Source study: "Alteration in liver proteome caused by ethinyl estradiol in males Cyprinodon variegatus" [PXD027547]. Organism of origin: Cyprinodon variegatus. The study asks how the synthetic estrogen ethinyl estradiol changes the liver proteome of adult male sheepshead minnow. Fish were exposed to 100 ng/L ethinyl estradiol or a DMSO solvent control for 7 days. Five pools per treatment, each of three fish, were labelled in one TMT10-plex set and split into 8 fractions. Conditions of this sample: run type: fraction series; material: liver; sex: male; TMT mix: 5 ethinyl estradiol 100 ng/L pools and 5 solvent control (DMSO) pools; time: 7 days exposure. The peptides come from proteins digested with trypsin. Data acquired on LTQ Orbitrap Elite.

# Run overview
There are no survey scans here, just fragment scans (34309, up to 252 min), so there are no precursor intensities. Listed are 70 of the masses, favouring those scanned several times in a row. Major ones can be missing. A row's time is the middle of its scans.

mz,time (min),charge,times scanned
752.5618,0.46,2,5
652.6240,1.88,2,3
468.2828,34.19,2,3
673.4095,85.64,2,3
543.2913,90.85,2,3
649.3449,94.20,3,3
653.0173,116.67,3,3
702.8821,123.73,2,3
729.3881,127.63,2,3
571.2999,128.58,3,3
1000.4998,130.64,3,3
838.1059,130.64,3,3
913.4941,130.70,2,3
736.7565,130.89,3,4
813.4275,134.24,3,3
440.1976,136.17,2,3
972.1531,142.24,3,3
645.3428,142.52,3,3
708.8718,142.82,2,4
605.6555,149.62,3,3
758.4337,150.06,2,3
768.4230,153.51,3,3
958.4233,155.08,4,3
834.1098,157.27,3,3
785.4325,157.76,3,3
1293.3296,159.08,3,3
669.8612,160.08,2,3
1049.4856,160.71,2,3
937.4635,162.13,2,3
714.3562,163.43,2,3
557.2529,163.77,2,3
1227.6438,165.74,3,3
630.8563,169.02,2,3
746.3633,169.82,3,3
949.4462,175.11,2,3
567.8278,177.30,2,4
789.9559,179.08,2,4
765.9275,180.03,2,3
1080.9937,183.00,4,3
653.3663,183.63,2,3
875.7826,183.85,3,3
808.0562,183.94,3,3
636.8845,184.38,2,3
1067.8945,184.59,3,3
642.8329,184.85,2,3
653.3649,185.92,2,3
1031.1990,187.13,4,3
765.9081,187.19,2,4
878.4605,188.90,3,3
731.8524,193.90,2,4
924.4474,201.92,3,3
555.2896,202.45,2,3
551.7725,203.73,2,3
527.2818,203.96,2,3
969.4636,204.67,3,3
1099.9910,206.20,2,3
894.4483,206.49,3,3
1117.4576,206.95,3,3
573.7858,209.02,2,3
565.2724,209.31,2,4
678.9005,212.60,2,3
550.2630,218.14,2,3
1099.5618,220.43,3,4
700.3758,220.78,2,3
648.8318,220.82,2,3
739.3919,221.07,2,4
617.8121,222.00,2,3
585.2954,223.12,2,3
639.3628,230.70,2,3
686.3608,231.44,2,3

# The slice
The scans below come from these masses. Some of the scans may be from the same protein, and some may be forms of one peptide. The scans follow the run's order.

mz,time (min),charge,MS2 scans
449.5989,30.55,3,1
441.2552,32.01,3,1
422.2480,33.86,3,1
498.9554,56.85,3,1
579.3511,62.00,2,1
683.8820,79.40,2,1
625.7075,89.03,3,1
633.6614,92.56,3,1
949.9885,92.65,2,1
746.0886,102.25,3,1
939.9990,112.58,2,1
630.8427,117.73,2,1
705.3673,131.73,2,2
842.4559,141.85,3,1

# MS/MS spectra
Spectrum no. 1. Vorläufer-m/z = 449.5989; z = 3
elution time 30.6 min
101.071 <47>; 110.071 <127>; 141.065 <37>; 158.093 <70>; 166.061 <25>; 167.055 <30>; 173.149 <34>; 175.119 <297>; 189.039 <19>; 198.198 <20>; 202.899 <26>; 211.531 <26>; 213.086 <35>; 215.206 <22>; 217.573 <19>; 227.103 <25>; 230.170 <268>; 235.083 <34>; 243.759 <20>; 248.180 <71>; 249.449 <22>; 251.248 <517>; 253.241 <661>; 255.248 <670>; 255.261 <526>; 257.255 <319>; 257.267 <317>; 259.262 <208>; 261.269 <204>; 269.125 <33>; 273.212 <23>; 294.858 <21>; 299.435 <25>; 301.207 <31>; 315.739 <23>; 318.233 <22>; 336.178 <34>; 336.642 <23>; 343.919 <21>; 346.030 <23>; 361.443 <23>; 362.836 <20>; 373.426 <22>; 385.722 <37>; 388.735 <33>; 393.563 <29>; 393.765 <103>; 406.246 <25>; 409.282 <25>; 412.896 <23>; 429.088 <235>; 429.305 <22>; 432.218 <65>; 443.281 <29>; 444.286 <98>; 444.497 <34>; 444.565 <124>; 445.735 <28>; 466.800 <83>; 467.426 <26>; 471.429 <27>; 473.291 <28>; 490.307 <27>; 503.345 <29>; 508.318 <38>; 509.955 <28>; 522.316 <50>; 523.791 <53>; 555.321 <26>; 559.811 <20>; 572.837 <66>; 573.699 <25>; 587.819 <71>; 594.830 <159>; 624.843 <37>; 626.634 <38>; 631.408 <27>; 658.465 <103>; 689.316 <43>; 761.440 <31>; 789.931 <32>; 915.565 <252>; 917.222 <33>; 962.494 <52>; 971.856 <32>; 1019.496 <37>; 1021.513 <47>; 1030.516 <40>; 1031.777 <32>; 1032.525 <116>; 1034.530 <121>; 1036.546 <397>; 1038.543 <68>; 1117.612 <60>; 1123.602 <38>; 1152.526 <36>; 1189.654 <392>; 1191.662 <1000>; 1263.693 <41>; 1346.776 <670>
Peaks accounted for: y1+ +R = 175.119; y3+ +QE = 432.218; y5+ +QE = 689.316; y6++ +K(tmt) = 523.791; b1+ +(tmt)-A = 301.207; b2+ +K(tmt) = 658.465; b3++ +Q = 393.765; b4+ +E = 915.565; b5++ +Q = 522.316; y1-NH3+ = 158.093; a1+ = 273.212; p+ = 1346.776; imm Q = 101.071; tag ion = 230.170
Proposed peptide: (tmt)-AK(tmt)QEQER (more likely than not, 80%); else none of these (less likely, 20%)

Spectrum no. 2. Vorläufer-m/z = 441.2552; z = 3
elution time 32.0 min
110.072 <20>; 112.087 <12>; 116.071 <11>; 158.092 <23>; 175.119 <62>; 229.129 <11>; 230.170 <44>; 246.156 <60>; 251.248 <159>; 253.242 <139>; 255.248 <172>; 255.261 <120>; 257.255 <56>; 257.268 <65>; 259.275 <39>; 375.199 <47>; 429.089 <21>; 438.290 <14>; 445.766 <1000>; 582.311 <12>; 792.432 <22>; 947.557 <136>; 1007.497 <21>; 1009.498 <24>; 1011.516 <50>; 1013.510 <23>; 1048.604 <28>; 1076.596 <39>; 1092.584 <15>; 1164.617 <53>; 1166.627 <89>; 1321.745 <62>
Peaks accounted for: y1+ +R = 175.119; y2+ +A = 246.156; y3+ +E = 375.199; b5+ = 947.557; b6+ +E = 1076.596; y1-NH3+ = 158.092; y2-NH3+ = 229.129; a6+ = 1048.604; p+ = 1321.745; imm R-NH3 = 112.087; tag ion = 230.170
Proposed peptide: (tmt)-GK(tmt)TSDEAR (highly likely, 90%)

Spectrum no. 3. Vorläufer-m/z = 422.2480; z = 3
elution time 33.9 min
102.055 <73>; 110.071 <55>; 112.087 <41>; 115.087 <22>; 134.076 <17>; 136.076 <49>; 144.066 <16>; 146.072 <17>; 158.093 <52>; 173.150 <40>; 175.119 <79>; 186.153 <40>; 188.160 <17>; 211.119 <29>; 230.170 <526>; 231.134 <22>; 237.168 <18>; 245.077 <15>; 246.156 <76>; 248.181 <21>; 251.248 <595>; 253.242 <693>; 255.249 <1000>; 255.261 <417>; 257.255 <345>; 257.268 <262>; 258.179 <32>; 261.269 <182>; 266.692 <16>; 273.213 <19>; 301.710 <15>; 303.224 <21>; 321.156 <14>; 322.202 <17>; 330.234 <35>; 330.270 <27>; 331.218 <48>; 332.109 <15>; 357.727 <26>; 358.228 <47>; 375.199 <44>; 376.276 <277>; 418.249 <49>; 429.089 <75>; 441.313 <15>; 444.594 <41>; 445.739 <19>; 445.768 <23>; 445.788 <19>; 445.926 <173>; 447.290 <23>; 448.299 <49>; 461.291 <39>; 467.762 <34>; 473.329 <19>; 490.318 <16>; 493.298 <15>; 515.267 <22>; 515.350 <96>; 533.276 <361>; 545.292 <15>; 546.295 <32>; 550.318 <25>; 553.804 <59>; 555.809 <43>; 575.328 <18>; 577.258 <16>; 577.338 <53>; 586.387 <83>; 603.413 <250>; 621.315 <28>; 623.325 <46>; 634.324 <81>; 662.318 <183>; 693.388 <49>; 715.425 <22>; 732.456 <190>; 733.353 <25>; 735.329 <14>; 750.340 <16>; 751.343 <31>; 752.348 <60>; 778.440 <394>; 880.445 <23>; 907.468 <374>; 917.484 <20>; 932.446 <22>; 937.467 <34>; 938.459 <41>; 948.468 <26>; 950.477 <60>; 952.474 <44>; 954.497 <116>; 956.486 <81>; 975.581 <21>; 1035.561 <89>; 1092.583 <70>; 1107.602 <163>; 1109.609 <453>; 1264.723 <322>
Peaks accounted for: y1+ +K(tmt) = 376.276; y2++ +R = 266.692; y3+ +A = 603.413; y4+ +E = 732.456; y6++ +SD = 467.762; b1+ +(tmt)-T = 331.218; b2+ +S = 418.249; b3+ +D = 533.276; b4+ +E = 662.318; b5+ +A = 733.353; y2-NH3+ = 515.350; y2-NH3++ = 258.179; y3-NH3+ = 586.387; y4-NH3+ = 715.425; y4-H2O++ = 357.727; y6-NH3+ = 917.484; b3-H2O+ = 515.267; a1+ = 303.224; a4+ = 634.324; p+ = 1264.723; imm E = 102.055; imm R-NH3 = 112.087; tag ion = 230.170
Proposed peptide: (tmt)-TSDEARK(tmt) (almost certain, 99%)

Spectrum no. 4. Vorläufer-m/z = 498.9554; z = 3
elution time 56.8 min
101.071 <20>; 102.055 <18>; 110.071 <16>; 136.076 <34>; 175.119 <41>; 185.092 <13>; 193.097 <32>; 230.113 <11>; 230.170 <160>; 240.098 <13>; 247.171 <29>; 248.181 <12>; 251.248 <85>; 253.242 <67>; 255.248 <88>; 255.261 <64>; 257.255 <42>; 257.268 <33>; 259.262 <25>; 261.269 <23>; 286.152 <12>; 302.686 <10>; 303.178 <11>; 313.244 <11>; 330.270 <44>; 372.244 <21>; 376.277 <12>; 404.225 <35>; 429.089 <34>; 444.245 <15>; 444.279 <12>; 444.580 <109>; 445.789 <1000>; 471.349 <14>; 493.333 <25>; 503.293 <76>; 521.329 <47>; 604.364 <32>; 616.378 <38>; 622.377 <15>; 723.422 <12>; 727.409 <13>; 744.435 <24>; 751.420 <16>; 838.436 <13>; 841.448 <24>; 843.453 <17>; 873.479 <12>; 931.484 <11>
Peaks accounted for: y1+ +R = 175.119; y2+ +Q = 303.178; y3+ +T = 404.225; y4+ +V = 503.293; y5+ +L = 616.378; y6+ +Q = 744.435; y7+ +E = 873.479; b2+ +K(tmt)Y = 521.329; b3+ +T = 622.377; b4+ +E = 751.420; y2-NH3+ = 286.152; y6-NH3+ = 727.409; b3-H2O+ = 604.364; b3-H2O++ = 302.686; a1+ = 330.270; a2+ = 493.333; a4+ = 723.422; imm Q = 101.071; imm E = 102.055; imm Y = 136.076; tag ion = 230.170
Proposed peptide: K(tmt)YTEQLVTQR (highly likely, 95%)

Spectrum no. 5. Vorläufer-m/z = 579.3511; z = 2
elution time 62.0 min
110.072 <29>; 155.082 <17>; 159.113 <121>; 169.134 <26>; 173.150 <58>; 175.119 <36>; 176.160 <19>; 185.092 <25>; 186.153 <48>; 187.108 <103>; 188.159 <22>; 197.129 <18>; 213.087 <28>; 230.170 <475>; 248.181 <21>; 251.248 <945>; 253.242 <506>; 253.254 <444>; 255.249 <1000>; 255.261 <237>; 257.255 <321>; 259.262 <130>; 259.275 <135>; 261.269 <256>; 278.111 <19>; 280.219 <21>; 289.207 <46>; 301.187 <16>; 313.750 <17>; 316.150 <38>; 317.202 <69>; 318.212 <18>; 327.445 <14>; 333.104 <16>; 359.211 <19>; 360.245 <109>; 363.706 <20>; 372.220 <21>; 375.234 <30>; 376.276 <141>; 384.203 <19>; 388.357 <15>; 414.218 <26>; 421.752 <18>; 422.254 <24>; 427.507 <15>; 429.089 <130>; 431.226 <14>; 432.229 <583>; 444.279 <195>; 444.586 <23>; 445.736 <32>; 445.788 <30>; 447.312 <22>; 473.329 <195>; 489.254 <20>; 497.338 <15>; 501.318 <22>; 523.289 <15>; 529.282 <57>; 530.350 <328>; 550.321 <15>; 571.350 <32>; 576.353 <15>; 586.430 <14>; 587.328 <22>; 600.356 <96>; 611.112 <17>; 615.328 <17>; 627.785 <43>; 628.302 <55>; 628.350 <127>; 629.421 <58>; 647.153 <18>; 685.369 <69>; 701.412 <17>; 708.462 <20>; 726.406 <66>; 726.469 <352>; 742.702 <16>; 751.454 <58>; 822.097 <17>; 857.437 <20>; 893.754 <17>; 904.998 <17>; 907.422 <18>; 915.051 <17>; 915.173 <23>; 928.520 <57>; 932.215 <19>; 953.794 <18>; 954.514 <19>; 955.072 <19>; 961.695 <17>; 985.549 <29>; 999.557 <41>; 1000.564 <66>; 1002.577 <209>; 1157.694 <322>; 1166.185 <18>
Peaks accounted for: y1+ +K(tmt) = 376.276; y2+ +P = 473.329; y3+ +G = 530.350; y4+ +V = 629.421; y5+ +P = 726.469; b1+ +(tmt)-S = 317.202; b2+ +D = 432.229; b3+ +P = 529.282; b4+ +V = 628.350; b5+ +G = 685.369; b2-H2O+ = 414.218; a1+ = 289.207; a4+ = 600.356; p+ = 1157.694; tag ion = 230.170
Proposed peptide: (tmt)-SDPVGPK(tmt) (almost certain, 99%)

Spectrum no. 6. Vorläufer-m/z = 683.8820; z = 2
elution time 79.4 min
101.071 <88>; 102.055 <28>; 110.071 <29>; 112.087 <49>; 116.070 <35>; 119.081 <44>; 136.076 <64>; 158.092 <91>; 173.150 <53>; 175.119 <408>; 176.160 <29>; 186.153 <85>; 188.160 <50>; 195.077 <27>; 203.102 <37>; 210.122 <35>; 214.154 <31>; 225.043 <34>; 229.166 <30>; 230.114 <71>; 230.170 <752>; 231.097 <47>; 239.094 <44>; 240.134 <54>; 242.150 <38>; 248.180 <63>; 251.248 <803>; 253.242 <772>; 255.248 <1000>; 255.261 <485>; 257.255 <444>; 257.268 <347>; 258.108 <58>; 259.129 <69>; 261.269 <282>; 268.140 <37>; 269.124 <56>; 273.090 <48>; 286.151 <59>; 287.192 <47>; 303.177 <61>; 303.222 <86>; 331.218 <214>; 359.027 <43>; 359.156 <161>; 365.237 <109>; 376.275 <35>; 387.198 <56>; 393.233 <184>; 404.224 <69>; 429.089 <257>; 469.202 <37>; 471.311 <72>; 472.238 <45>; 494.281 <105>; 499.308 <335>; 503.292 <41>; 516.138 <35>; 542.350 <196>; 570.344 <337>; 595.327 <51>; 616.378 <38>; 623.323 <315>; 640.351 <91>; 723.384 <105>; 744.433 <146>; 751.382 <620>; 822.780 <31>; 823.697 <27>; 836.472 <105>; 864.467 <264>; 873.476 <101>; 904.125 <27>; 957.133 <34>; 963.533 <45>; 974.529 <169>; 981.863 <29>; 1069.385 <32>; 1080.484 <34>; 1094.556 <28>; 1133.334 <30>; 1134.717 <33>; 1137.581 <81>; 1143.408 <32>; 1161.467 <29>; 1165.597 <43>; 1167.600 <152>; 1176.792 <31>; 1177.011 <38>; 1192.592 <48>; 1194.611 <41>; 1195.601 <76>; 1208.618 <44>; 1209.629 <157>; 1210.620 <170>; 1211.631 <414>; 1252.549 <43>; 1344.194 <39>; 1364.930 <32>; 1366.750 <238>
Against scan 4, the neutral mass is about 128.09 Da lighter. Shared peaks include scan 4's y1+, y2+, y3+, y4+, y5+, y6+ and y7+. Shifted by that mass: scan 4's b2+ to 393.233 (b1+ here), b3+ to 494.281 (b2+ here), b4+ to 623.323 (b3+ here).
Peaks accounted for: y1+ +R = 175.119; y2+ +Q = 303.177; y3+ +T = 404.224; y4+ +V = 503.292; y5+ +L = 616.378; y6+ +Q = 744.433; y7+ +E = 873.476; y8+ +T = 974.529; b1+ +(tmt)-Y = 393.233; b2+ +T = 494.281; b3+ +E = 623.323; b4+ +Q = 751.382; b5+ +L = 864.467; b6+ +V = 963.533; y1-NH3+ = 158.092; y2-NH3+ = 286.151; y3-NH3+ = 387.198; a1+ = 365.237; a3+ = 595.327; a4+ = 723.384; a5+ = 836.472; p+ = 1366.750; int TEQ = 359.156; int TEQL = 472.238; imm Q = 101.071; imm E = 102.055; imm R-NH3 = 112.087; imm Y = 136.076; tag ion = 230.170
Proposed peptide: (tmt)-YTEQLVTQR (almost certain, 99%)

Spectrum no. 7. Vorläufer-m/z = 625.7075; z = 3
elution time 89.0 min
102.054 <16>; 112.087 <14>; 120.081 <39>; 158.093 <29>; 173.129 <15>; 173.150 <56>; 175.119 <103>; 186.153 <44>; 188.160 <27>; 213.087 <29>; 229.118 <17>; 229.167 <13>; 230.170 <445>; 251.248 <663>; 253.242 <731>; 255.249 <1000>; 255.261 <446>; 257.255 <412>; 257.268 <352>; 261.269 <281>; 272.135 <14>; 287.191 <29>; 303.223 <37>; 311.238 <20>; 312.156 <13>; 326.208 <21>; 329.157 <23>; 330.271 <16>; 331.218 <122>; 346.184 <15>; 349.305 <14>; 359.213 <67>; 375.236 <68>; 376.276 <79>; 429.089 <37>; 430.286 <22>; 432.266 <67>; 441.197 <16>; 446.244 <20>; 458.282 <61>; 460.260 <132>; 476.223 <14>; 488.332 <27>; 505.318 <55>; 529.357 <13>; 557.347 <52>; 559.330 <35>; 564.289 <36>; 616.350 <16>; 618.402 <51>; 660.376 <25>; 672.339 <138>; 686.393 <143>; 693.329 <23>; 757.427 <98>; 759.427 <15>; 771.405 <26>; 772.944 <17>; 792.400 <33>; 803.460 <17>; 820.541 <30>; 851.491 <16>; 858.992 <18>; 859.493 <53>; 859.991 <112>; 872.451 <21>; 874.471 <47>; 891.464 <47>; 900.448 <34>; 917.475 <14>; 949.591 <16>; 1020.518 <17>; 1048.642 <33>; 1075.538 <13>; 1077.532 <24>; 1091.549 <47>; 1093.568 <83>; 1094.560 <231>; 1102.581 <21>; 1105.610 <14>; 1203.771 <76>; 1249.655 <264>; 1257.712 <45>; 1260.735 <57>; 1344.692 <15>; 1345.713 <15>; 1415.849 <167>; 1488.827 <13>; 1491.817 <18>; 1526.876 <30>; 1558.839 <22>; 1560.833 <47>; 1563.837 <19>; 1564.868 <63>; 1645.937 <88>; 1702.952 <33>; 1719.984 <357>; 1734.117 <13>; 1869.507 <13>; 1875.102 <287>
Peaks accounted for: y1+ +K(tmt) = 376.276; y2+ +E = 505.318; y3+ +L = 618.402; y4++ +K(tmt) = 488.332; y6+ +VE = 1203.771; y8+ +PD = 1415.849; y9++ +E = 772.944; b1+ +(tmt)-T = 331.218; b2+ +E = 460.260; b4+ +PD = 672.339; b5+ +V = 771.405; b6+ +E = 900.448; b7+ +K(tmt) = 1257.712; y9-H2O+ = 1526.876; a1+ = 303.223; a2+ = 432.266; a6+ = 872.451; p+ = 1875.102; imm E = 102.054; tag ion = 230.170
Proposed peptide: (tmt)-TEPDVEK(tmt)LEK(tmt) (highly likely, 90%)
Apparently also in the isolation window: (tmt)-SELTVDSIR, charge 2, m/z 624.85; its peaks: y1+ = 175.119; y3+ = 375.236; b2+ = 446.244; b3+ = 559.330; b4+ = 660.376; y7+ = 803.460; b6+ = 874.471

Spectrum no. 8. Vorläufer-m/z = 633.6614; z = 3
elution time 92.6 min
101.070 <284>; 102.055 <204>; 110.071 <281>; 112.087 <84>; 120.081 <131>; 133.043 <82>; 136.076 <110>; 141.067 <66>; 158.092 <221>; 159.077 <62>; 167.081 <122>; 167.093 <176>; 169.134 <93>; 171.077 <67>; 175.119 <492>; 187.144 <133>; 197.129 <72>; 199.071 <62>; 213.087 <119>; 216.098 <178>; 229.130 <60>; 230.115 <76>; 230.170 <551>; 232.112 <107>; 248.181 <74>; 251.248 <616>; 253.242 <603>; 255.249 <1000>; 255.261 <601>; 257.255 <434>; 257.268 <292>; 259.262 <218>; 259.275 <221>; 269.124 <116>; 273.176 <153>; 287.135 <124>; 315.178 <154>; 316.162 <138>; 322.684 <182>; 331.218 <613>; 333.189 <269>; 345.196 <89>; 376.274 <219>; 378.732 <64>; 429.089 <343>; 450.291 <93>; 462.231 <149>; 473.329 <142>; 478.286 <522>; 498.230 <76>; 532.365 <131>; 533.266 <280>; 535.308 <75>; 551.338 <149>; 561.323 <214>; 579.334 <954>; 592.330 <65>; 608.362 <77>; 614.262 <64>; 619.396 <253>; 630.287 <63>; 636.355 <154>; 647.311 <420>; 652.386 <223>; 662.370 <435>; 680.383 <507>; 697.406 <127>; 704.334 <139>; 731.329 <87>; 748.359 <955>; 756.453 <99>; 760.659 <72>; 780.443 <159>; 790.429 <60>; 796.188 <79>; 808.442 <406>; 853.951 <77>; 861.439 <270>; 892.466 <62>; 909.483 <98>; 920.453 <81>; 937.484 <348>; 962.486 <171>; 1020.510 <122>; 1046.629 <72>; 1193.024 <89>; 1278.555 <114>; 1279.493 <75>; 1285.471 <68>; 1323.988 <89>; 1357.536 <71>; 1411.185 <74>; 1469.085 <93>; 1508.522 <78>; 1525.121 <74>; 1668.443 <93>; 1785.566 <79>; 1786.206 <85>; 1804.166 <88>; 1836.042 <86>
Peaks accounted for: y1+ +R = 175.119; y3+ +SA = 333.189; y4+ +E = 462.231; y5+ +A = 533.266; y6+ +N = 647.311; y7+ +T = 748.359; y8+ +I = 861.439; y9+ +T = 962.486; b1+ +(tmt)-T = 331.218; b2+ +F = 478.286; b3+ +T = 579.334; b4+ +T = 680.383; b5+ +Q = 808.442; b6+ +E = 937.484; y1-NH3+ = 158.092; y2-NH3+ = 229.130; y3-H2O+ = 315.178; y3-NH3+ = 316.162; y6-NH3+ = 630.287; y7-NH3+ = 731.329; b3-H2O+ = 561.323; b4-H2O+ = 662.370; b5-H2O+ = 790.429; b6-NH3+ = 920.453; a2+ = 450.291; a3+ = 551.338; a4+ = 652.386; a5+ = 780.443; a6+ = 909.483; int SA-H2O = 141.067; int SA = 159.077; int TN = 216.098; int TQ = 230.115; int TNA-H2O = 269.124; int TNA = 287.135; imm Q = 101.070; imm E = 102.055; imm R-NH3 = 112.087; imm F = 120.081; tag ion = 230.170
Proposed peptide: (tmt)-TFTTQETITNAESAR (almost certain, 99%)

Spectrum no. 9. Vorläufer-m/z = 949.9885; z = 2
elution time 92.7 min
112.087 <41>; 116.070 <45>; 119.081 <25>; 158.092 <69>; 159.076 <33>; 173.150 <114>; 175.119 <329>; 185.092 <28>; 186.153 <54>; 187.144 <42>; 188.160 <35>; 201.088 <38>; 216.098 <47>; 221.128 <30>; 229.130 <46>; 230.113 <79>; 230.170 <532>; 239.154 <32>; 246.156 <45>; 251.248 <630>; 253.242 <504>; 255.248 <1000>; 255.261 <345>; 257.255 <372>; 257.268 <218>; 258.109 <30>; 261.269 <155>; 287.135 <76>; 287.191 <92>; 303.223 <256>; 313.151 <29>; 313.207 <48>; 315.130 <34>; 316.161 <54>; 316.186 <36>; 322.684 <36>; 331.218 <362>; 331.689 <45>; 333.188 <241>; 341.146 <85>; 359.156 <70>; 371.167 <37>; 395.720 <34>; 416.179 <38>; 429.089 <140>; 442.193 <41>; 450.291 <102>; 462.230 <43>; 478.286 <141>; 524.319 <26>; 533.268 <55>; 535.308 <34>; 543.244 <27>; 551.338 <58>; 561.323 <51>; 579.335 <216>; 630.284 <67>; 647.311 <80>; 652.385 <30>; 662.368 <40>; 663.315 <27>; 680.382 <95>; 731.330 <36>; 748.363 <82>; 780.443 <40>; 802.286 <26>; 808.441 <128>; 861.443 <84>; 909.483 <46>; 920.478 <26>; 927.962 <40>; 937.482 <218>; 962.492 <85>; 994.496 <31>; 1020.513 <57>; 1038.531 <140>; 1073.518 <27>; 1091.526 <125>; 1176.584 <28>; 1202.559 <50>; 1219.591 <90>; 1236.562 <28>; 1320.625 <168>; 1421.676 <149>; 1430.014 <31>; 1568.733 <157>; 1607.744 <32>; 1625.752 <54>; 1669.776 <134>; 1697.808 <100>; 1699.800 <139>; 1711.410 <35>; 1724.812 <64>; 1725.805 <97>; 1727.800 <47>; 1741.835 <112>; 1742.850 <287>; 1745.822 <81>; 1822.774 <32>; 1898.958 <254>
The same neutral mass as scan 8, at another charge and at about the same time. Shared peaks include scan 8's y1+, y3+, y4+, y5+, y6+, y7+, y8+ and y9+.
Peaks accounted for: y1+ +R = 175.119; y2+ +A = 246.156; y3+ +S = 333.188; y4+ +E = 462.230; y5+ +A = 533.268; y6+ +N = 647.311; y7+ +T = 748.363; y8+ +I = 861.443; y9+ +T = 962.492; y10+ +E = 1091.526; y11+ +Q = 1219.591; y13+ +TT = 1421.676; b1+ +(tmt)-T = 331.218; b2+ +F = 478.286; b3+ +T = 579.335; b4+ +T = 680.382; b5+ +Q = 808.441; b6+ +E = 937.482; b7+ +T = 1038.531; y1-NH3+ = 158.092; y2-NH3+ = 229.130; y3-NH3+ = 316.161; y6-NH3+ = 630.284; y7-NH3+ = 731.330; y10-H2O+ = 1073.518; y11-NH3+ = 1202.559; b3-H2O+ = 561.323; b4-H2O+ = 662.368; b7-H2O+ = 1020.513; a1+ = 303.223; a2+ = 450.291; a3+ = 551.338; a4+ = 652.385; a5+ = 780.443; a6+ = 909.483; p+ = 1898.958; int TNA = 287.135; int NAE = 315.130; int TIT = 316.186; int TQE-H2O = 341.146; int TQE = 359.156; int TNAE = 416.179; imm R-NH3 = 112.087; tag ion = 230.170
Proposed peptide: (tmt)-TFTTQETITNAESAR (almost certain, 99%)

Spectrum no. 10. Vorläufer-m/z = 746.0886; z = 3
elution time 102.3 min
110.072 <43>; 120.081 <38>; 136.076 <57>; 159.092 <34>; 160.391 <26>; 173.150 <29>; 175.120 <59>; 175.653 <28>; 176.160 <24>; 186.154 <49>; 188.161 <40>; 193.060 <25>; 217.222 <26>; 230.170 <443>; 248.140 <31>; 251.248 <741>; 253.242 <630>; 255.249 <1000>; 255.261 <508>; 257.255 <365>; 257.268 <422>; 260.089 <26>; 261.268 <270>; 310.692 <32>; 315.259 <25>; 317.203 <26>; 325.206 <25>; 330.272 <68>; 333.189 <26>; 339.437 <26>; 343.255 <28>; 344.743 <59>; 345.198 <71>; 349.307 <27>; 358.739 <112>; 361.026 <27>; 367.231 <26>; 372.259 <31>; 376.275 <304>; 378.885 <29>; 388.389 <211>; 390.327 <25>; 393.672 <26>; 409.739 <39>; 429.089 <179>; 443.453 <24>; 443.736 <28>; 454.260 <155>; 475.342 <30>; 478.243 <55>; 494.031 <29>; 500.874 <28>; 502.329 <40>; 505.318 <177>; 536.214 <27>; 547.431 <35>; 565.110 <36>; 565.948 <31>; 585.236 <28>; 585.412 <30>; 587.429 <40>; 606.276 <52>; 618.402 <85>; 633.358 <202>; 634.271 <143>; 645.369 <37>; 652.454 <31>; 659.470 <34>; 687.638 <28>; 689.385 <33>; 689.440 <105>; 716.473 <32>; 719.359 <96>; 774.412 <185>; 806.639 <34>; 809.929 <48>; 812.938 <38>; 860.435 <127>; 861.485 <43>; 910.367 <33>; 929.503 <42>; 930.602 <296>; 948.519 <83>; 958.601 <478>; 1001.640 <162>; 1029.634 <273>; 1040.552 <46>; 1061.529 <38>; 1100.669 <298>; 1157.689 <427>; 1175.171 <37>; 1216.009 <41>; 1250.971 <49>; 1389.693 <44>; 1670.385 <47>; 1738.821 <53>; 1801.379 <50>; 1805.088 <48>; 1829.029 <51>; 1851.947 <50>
Peaks accounted for: y1+ +K(tmt) = 376.275; y2+ +E = 505.318; y3+ +L = 618.402; y4+ +A = 689.440; y6+ +GD = 861.485; y7+ +S = 948.519; b1+ +(tmt)-K(tmt) = 587.429; b2+ +E = 716.473; b2++ = 358.739; b4+ +LE = 958.601; b5+ +A = 1029.634; b6+ +A = 1100.669; b7+ +G = 1157.689; b11++ = 774.412; b12++ +A = 809.929; y12-H2O+ = 1389.693; a4+ = 930.602; a5+ = 1001.640; int SGD = 260.089; tag ion = 230.170
Proposed peptide: (tmt)-K(tmt)ELEAAGMSGDALEK(tmt) (almost certain, 99%)

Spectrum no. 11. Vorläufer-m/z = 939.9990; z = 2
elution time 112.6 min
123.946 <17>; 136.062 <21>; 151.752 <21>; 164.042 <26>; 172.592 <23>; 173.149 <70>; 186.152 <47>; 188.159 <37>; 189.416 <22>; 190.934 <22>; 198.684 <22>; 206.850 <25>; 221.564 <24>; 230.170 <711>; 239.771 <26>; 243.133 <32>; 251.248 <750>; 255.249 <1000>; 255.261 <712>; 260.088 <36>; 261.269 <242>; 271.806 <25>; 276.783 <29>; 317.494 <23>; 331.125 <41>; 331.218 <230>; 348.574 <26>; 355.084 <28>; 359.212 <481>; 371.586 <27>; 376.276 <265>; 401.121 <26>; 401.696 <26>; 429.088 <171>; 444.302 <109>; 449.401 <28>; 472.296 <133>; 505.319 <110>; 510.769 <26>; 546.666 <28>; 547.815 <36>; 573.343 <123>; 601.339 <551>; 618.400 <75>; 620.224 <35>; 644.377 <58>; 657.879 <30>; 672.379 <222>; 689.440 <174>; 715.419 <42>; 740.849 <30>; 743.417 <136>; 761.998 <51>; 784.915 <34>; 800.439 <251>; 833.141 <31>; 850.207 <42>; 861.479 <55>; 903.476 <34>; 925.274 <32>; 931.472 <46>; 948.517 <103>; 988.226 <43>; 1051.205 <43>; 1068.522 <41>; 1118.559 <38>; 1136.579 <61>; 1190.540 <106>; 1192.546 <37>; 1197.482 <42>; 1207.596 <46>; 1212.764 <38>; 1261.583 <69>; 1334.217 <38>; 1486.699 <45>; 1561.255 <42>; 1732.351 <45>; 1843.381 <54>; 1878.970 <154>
Against scan 10, the neutral mass is about 357.26 Da lighter. Shared peaks include scan 10's y1+, y2+, y3+, y4+, y6+ and y7+. Moved by the same mass: scan 10's b2+ to 359.212 (b1+ here), b4+ to 601.339 (b3+ here), b5+ to 672.379 (b4+ here), b6+ to 743.417 (b5+ here), b7+ to 800.439 (b6+ here).
Peaks accounted for: y1+ +K(tmt) = 376.276; y2+ +E = 505.319; y3+ +L = 618.400; y4+ +A = 689.440; y6+ +GD = 861.479; y7+ +S = 948.517; y9+ +GM = 1136.579; y10+ +A = 1207.596; b1+ +(tmt)-E = 359.212; b2+ +L = 472.296; b3+ +E = 601.339; b4+ +A = 672.379; b5+ +A = 743.417; b6+ +G = 800.439; b7+ +M = 931.472; b10+ +SGD = 1190.540; b11+ +A = 1261.583; y9-H2O+ = 1118.559; a1+ = 331.218; a2+ = 444.302; a3+ = 573.343; a4+ = 644.377; a5+ = 715.419; a7+ = 903.476; int SGD = 260.088; int SGDA = 331.125; tag ion = 230.170
Proposed peptide: (tmt)-ELEAAGMSGDALEK(tmt) (almost certain, 99%)

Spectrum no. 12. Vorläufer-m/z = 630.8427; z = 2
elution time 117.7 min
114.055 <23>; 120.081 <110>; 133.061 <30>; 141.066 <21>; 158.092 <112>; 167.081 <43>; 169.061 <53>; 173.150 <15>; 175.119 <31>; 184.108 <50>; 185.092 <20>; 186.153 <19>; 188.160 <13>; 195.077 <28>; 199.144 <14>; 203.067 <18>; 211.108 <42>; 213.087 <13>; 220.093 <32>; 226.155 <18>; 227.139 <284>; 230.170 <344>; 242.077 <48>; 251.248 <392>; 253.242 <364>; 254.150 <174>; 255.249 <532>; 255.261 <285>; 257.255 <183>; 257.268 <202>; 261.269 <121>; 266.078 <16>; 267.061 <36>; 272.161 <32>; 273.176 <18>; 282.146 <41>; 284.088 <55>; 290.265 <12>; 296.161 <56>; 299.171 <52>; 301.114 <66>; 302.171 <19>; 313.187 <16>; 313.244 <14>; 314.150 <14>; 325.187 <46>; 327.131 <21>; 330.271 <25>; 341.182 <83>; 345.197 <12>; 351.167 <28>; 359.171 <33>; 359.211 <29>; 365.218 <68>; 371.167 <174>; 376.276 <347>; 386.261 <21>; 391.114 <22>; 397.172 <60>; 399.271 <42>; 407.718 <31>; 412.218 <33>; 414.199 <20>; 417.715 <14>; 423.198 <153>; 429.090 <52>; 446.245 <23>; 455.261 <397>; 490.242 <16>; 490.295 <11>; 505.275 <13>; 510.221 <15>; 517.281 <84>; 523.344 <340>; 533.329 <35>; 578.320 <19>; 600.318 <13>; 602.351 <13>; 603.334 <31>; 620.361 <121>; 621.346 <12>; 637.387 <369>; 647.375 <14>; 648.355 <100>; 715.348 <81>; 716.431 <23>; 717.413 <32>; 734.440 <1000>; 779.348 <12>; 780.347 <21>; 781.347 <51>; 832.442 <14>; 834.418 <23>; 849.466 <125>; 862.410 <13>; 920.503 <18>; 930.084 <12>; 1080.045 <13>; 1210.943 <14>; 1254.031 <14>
Peaks accounted for: y1+ +K(tmt) = 376.276; y2+ +F = 523.344; y3+ +N = 637.387; y4+ +P = 734.440; y5+ +D = 849.466; y6+ +A = 920.503; b1+ +(ac)-A = 114.055; b2+ +L = 227.139; b3+ +N = 341.182; b4+ +A = 412.218; y3-NH3+ = 620.361; y4-H2O+ = 716.431; y4-NH3+ = 717.413; y4-NH3++ = 359.211; y5-NH3+ = 832.442; b5-NH3+ = 510.221; a2+ = 199.144; a3+ = 313.187; int LNA = 299.171; int NAD = 301.114; int DPN = 327.131; int PNF = 359.171; int LNAD = 414.199; imm F = 120.081; tag ion = 230.170
Proposed peptide: (ac)-ALNADPNFK(tmt) (almost certain, 99%)

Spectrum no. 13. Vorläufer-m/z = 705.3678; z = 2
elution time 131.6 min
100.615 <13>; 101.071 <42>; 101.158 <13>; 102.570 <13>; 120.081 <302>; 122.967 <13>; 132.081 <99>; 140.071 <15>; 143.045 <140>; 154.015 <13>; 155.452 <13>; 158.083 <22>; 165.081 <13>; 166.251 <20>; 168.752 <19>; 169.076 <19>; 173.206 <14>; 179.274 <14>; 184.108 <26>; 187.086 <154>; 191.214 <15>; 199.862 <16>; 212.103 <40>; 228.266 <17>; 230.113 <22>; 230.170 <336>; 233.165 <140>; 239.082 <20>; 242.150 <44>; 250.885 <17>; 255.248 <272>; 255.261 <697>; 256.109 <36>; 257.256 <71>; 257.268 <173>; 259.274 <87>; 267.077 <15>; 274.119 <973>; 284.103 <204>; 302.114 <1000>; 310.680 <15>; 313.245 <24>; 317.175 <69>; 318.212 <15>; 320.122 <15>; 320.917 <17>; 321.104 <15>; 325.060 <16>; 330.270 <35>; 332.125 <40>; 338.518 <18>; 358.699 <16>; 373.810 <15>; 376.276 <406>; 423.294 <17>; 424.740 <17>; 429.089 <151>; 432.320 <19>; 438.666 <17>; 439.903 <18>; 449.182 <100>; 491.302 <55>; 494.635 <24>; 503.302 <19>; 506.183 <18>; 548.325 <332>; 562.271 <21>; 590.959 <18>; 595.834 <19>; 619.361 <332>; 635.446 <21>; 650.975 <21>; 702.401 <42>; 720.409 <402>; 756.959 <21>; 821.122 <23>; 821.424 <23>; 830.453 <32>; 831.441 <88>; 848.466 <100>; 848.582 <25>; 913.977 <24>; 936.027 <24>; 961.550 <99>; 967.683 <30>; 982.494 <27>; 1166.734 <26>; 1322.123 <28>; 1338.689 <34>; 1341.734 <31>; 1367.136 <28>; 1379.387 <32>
Peaks accounted for: y1+ +K(tmt) = 376.276; y2+ +D = 491.302; y3+ +G = 548.325; y4+ +A = 619.361; y5+ +T = 720.409; y6+ +Q = 848.466; y6++ = 424.740; y7+ +L = 961.550; b2+ +DW = 302.114; b3+ +F = 449.182; b4+ +L = 562.271; y5-H2O+ = 702.401; y6-H2O+ = 830.453; y6-NH3+ = 831.441; b2-H2O+ = 284.103; a2+ = 274.119; int QT-H2O = 212.103; int QT = 230.113; int LQ = 242.150; imm Q = 101.071; imm F = 120.081; tag ion = 230.170
Proposed peptide: DWFLQTAGDK(tmt) (almost certain, 99%)

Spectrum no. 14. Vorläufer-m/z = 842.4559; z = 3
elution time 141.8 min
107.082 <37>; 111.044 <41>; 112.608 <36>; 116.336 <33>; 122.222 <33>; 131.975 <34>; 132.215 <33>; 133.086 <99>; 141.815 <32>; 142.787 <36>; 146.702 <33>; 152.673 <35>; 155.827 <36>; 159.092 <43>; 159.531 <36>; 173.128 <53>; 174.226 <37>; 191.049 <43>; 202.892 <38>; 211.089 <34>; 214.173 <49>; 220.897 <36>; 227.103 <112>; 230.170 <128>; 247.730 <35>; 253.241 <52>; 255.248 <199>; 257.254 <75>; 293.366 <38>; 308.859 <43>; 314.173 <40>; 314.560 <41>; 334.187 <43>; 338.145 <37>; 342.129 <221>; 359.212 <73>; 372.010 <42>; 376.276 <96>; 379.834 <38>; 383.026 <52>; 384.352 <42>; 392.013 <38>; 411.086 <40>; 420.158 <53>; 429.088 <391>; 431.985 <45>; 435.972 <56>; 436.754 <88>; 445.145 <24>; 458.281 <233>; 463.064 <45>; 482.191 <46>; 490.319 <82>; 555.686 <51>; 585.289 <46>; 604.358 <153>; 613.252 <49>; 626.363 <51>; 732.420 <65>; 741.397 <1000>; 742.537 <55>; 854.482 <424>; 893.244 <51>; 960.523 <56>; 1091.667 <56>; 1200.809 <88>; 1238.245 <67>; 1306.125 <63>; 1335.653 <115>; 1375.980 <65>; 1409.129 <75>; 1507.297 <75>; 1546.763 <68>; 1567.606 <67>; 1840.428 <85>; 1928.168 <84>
Peaks accounted for: y1+ +K(tmt) = 376.276; y2+ +N = 490.319; y3+ +N = 604.358; y4+ +Q = 732.420; y6+ +DL = 960.523; b1+ +(tmt)-E = 359.212; b2+ +V = 458.281; b5+ +PAD = 741.397; b6+ +I = 854.482; b11-H2O+ = 1335.653; int PED = 342.129; tag ion = 230.170
Proposed peptide: (tmt)-EVPADIPEDASLVDLQNNK(tmt) (almost certain, 99%)

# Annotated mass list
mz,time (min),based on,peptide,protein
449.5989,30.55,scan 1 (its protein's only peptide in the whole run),(tmt)-AK(tmt)QEQER (uncertain),"RNA polymerase-associated protein CTR9 homolog (A0A3Q2EC25), if the peptide is right (rests on one peptide)"
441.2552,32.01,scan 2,(tmt)-GK(tmt)TSDEAR,Glucose-6-phosphate isomerase (A0A3Q2G2P3)
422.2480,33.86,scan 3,(tmt)-TSDEARK(tmt),Glucose-6-phosphate isomerase (A0A3Q2G2P3)
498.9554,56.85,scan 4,K(tmt)YTEQLVTQR,NADH dehydrogenase [ubiquinone] 1 alpha subcomplex subunit 5 (A0A3Q2D9L7)
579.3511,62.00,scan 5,(tmt)-SDPVGPK(tmt),Decorin (A0A3Q2E4X5)
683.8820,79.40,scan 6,(tmt)-YTEQLVTQR,NADH dehydrogenase [ubiquinone] 1 alpha subcomplex subunit 5 (A0A3Q2D9L7)
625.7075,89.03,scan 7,(tmt)-TEPDVEK(tmt)LEK(tmt),NADH dehydrogenase [ubiquinone] 1 alpha subcomplex subunit 5 (A0A3Q2D9L7)
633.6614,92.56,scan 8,(tmt)-TFTTQETITNAESAR,Glucose-6-phosphate isomerase (A0A3Q2G2P3)
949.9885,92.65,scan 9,(tmt)-TFTTQETITNAESAR,Glucose-6-phosphate isomerase (A0A3Q2G2P3)
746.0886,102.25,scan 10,(tmt)-K(tmt)ELEAAGMSGDALEK(tmt),Glucose-6-phosphate isomerase (A0A3Q2G2P3)
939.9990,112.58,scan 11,(tmt)-ELEAAGMSGDALEK(tmt),Glucose-6-phosphate isomerase (A0A3Q2G2P3)
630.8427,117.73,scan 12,(ac)-ALNADPNFK(tmt),Glucose-6-phosphate isomerase (A0A3Q2G2P3)
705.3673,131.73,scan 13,DWFLQTAGDK(tmt),Glucose-6-phosphate isomerase (A0A3Q2G2P3)
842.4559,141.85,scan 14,(tmt)-EVPADIPEDASLVDLQNNK(tmt),Decorin (A0A3Q2E4X5)

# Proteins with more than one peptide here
- Scans 2, 3, 8, 9, 10, 11, 12 and 13: 7 peptides of Glucose-6-phosphate isomerase (A0A3Q2G2P3). These scans cover residues 2-10, 211-235 and 438-460 of its 553 residues.
- Scans 4, 6 and 7: 3 peptides of NADH dehydrogenase [ubiquinone] 1 alpha subcomplex subunit 5 (A0A3Q2D9L7). These scans cover residues 46-55 and 61-70 of its 96 residues.
- Scans 5 and 14: 2 peptides of Decorin (A0A3Q2E4X5). These scans cover residues 45-51 and 72-90 of its 359 residues.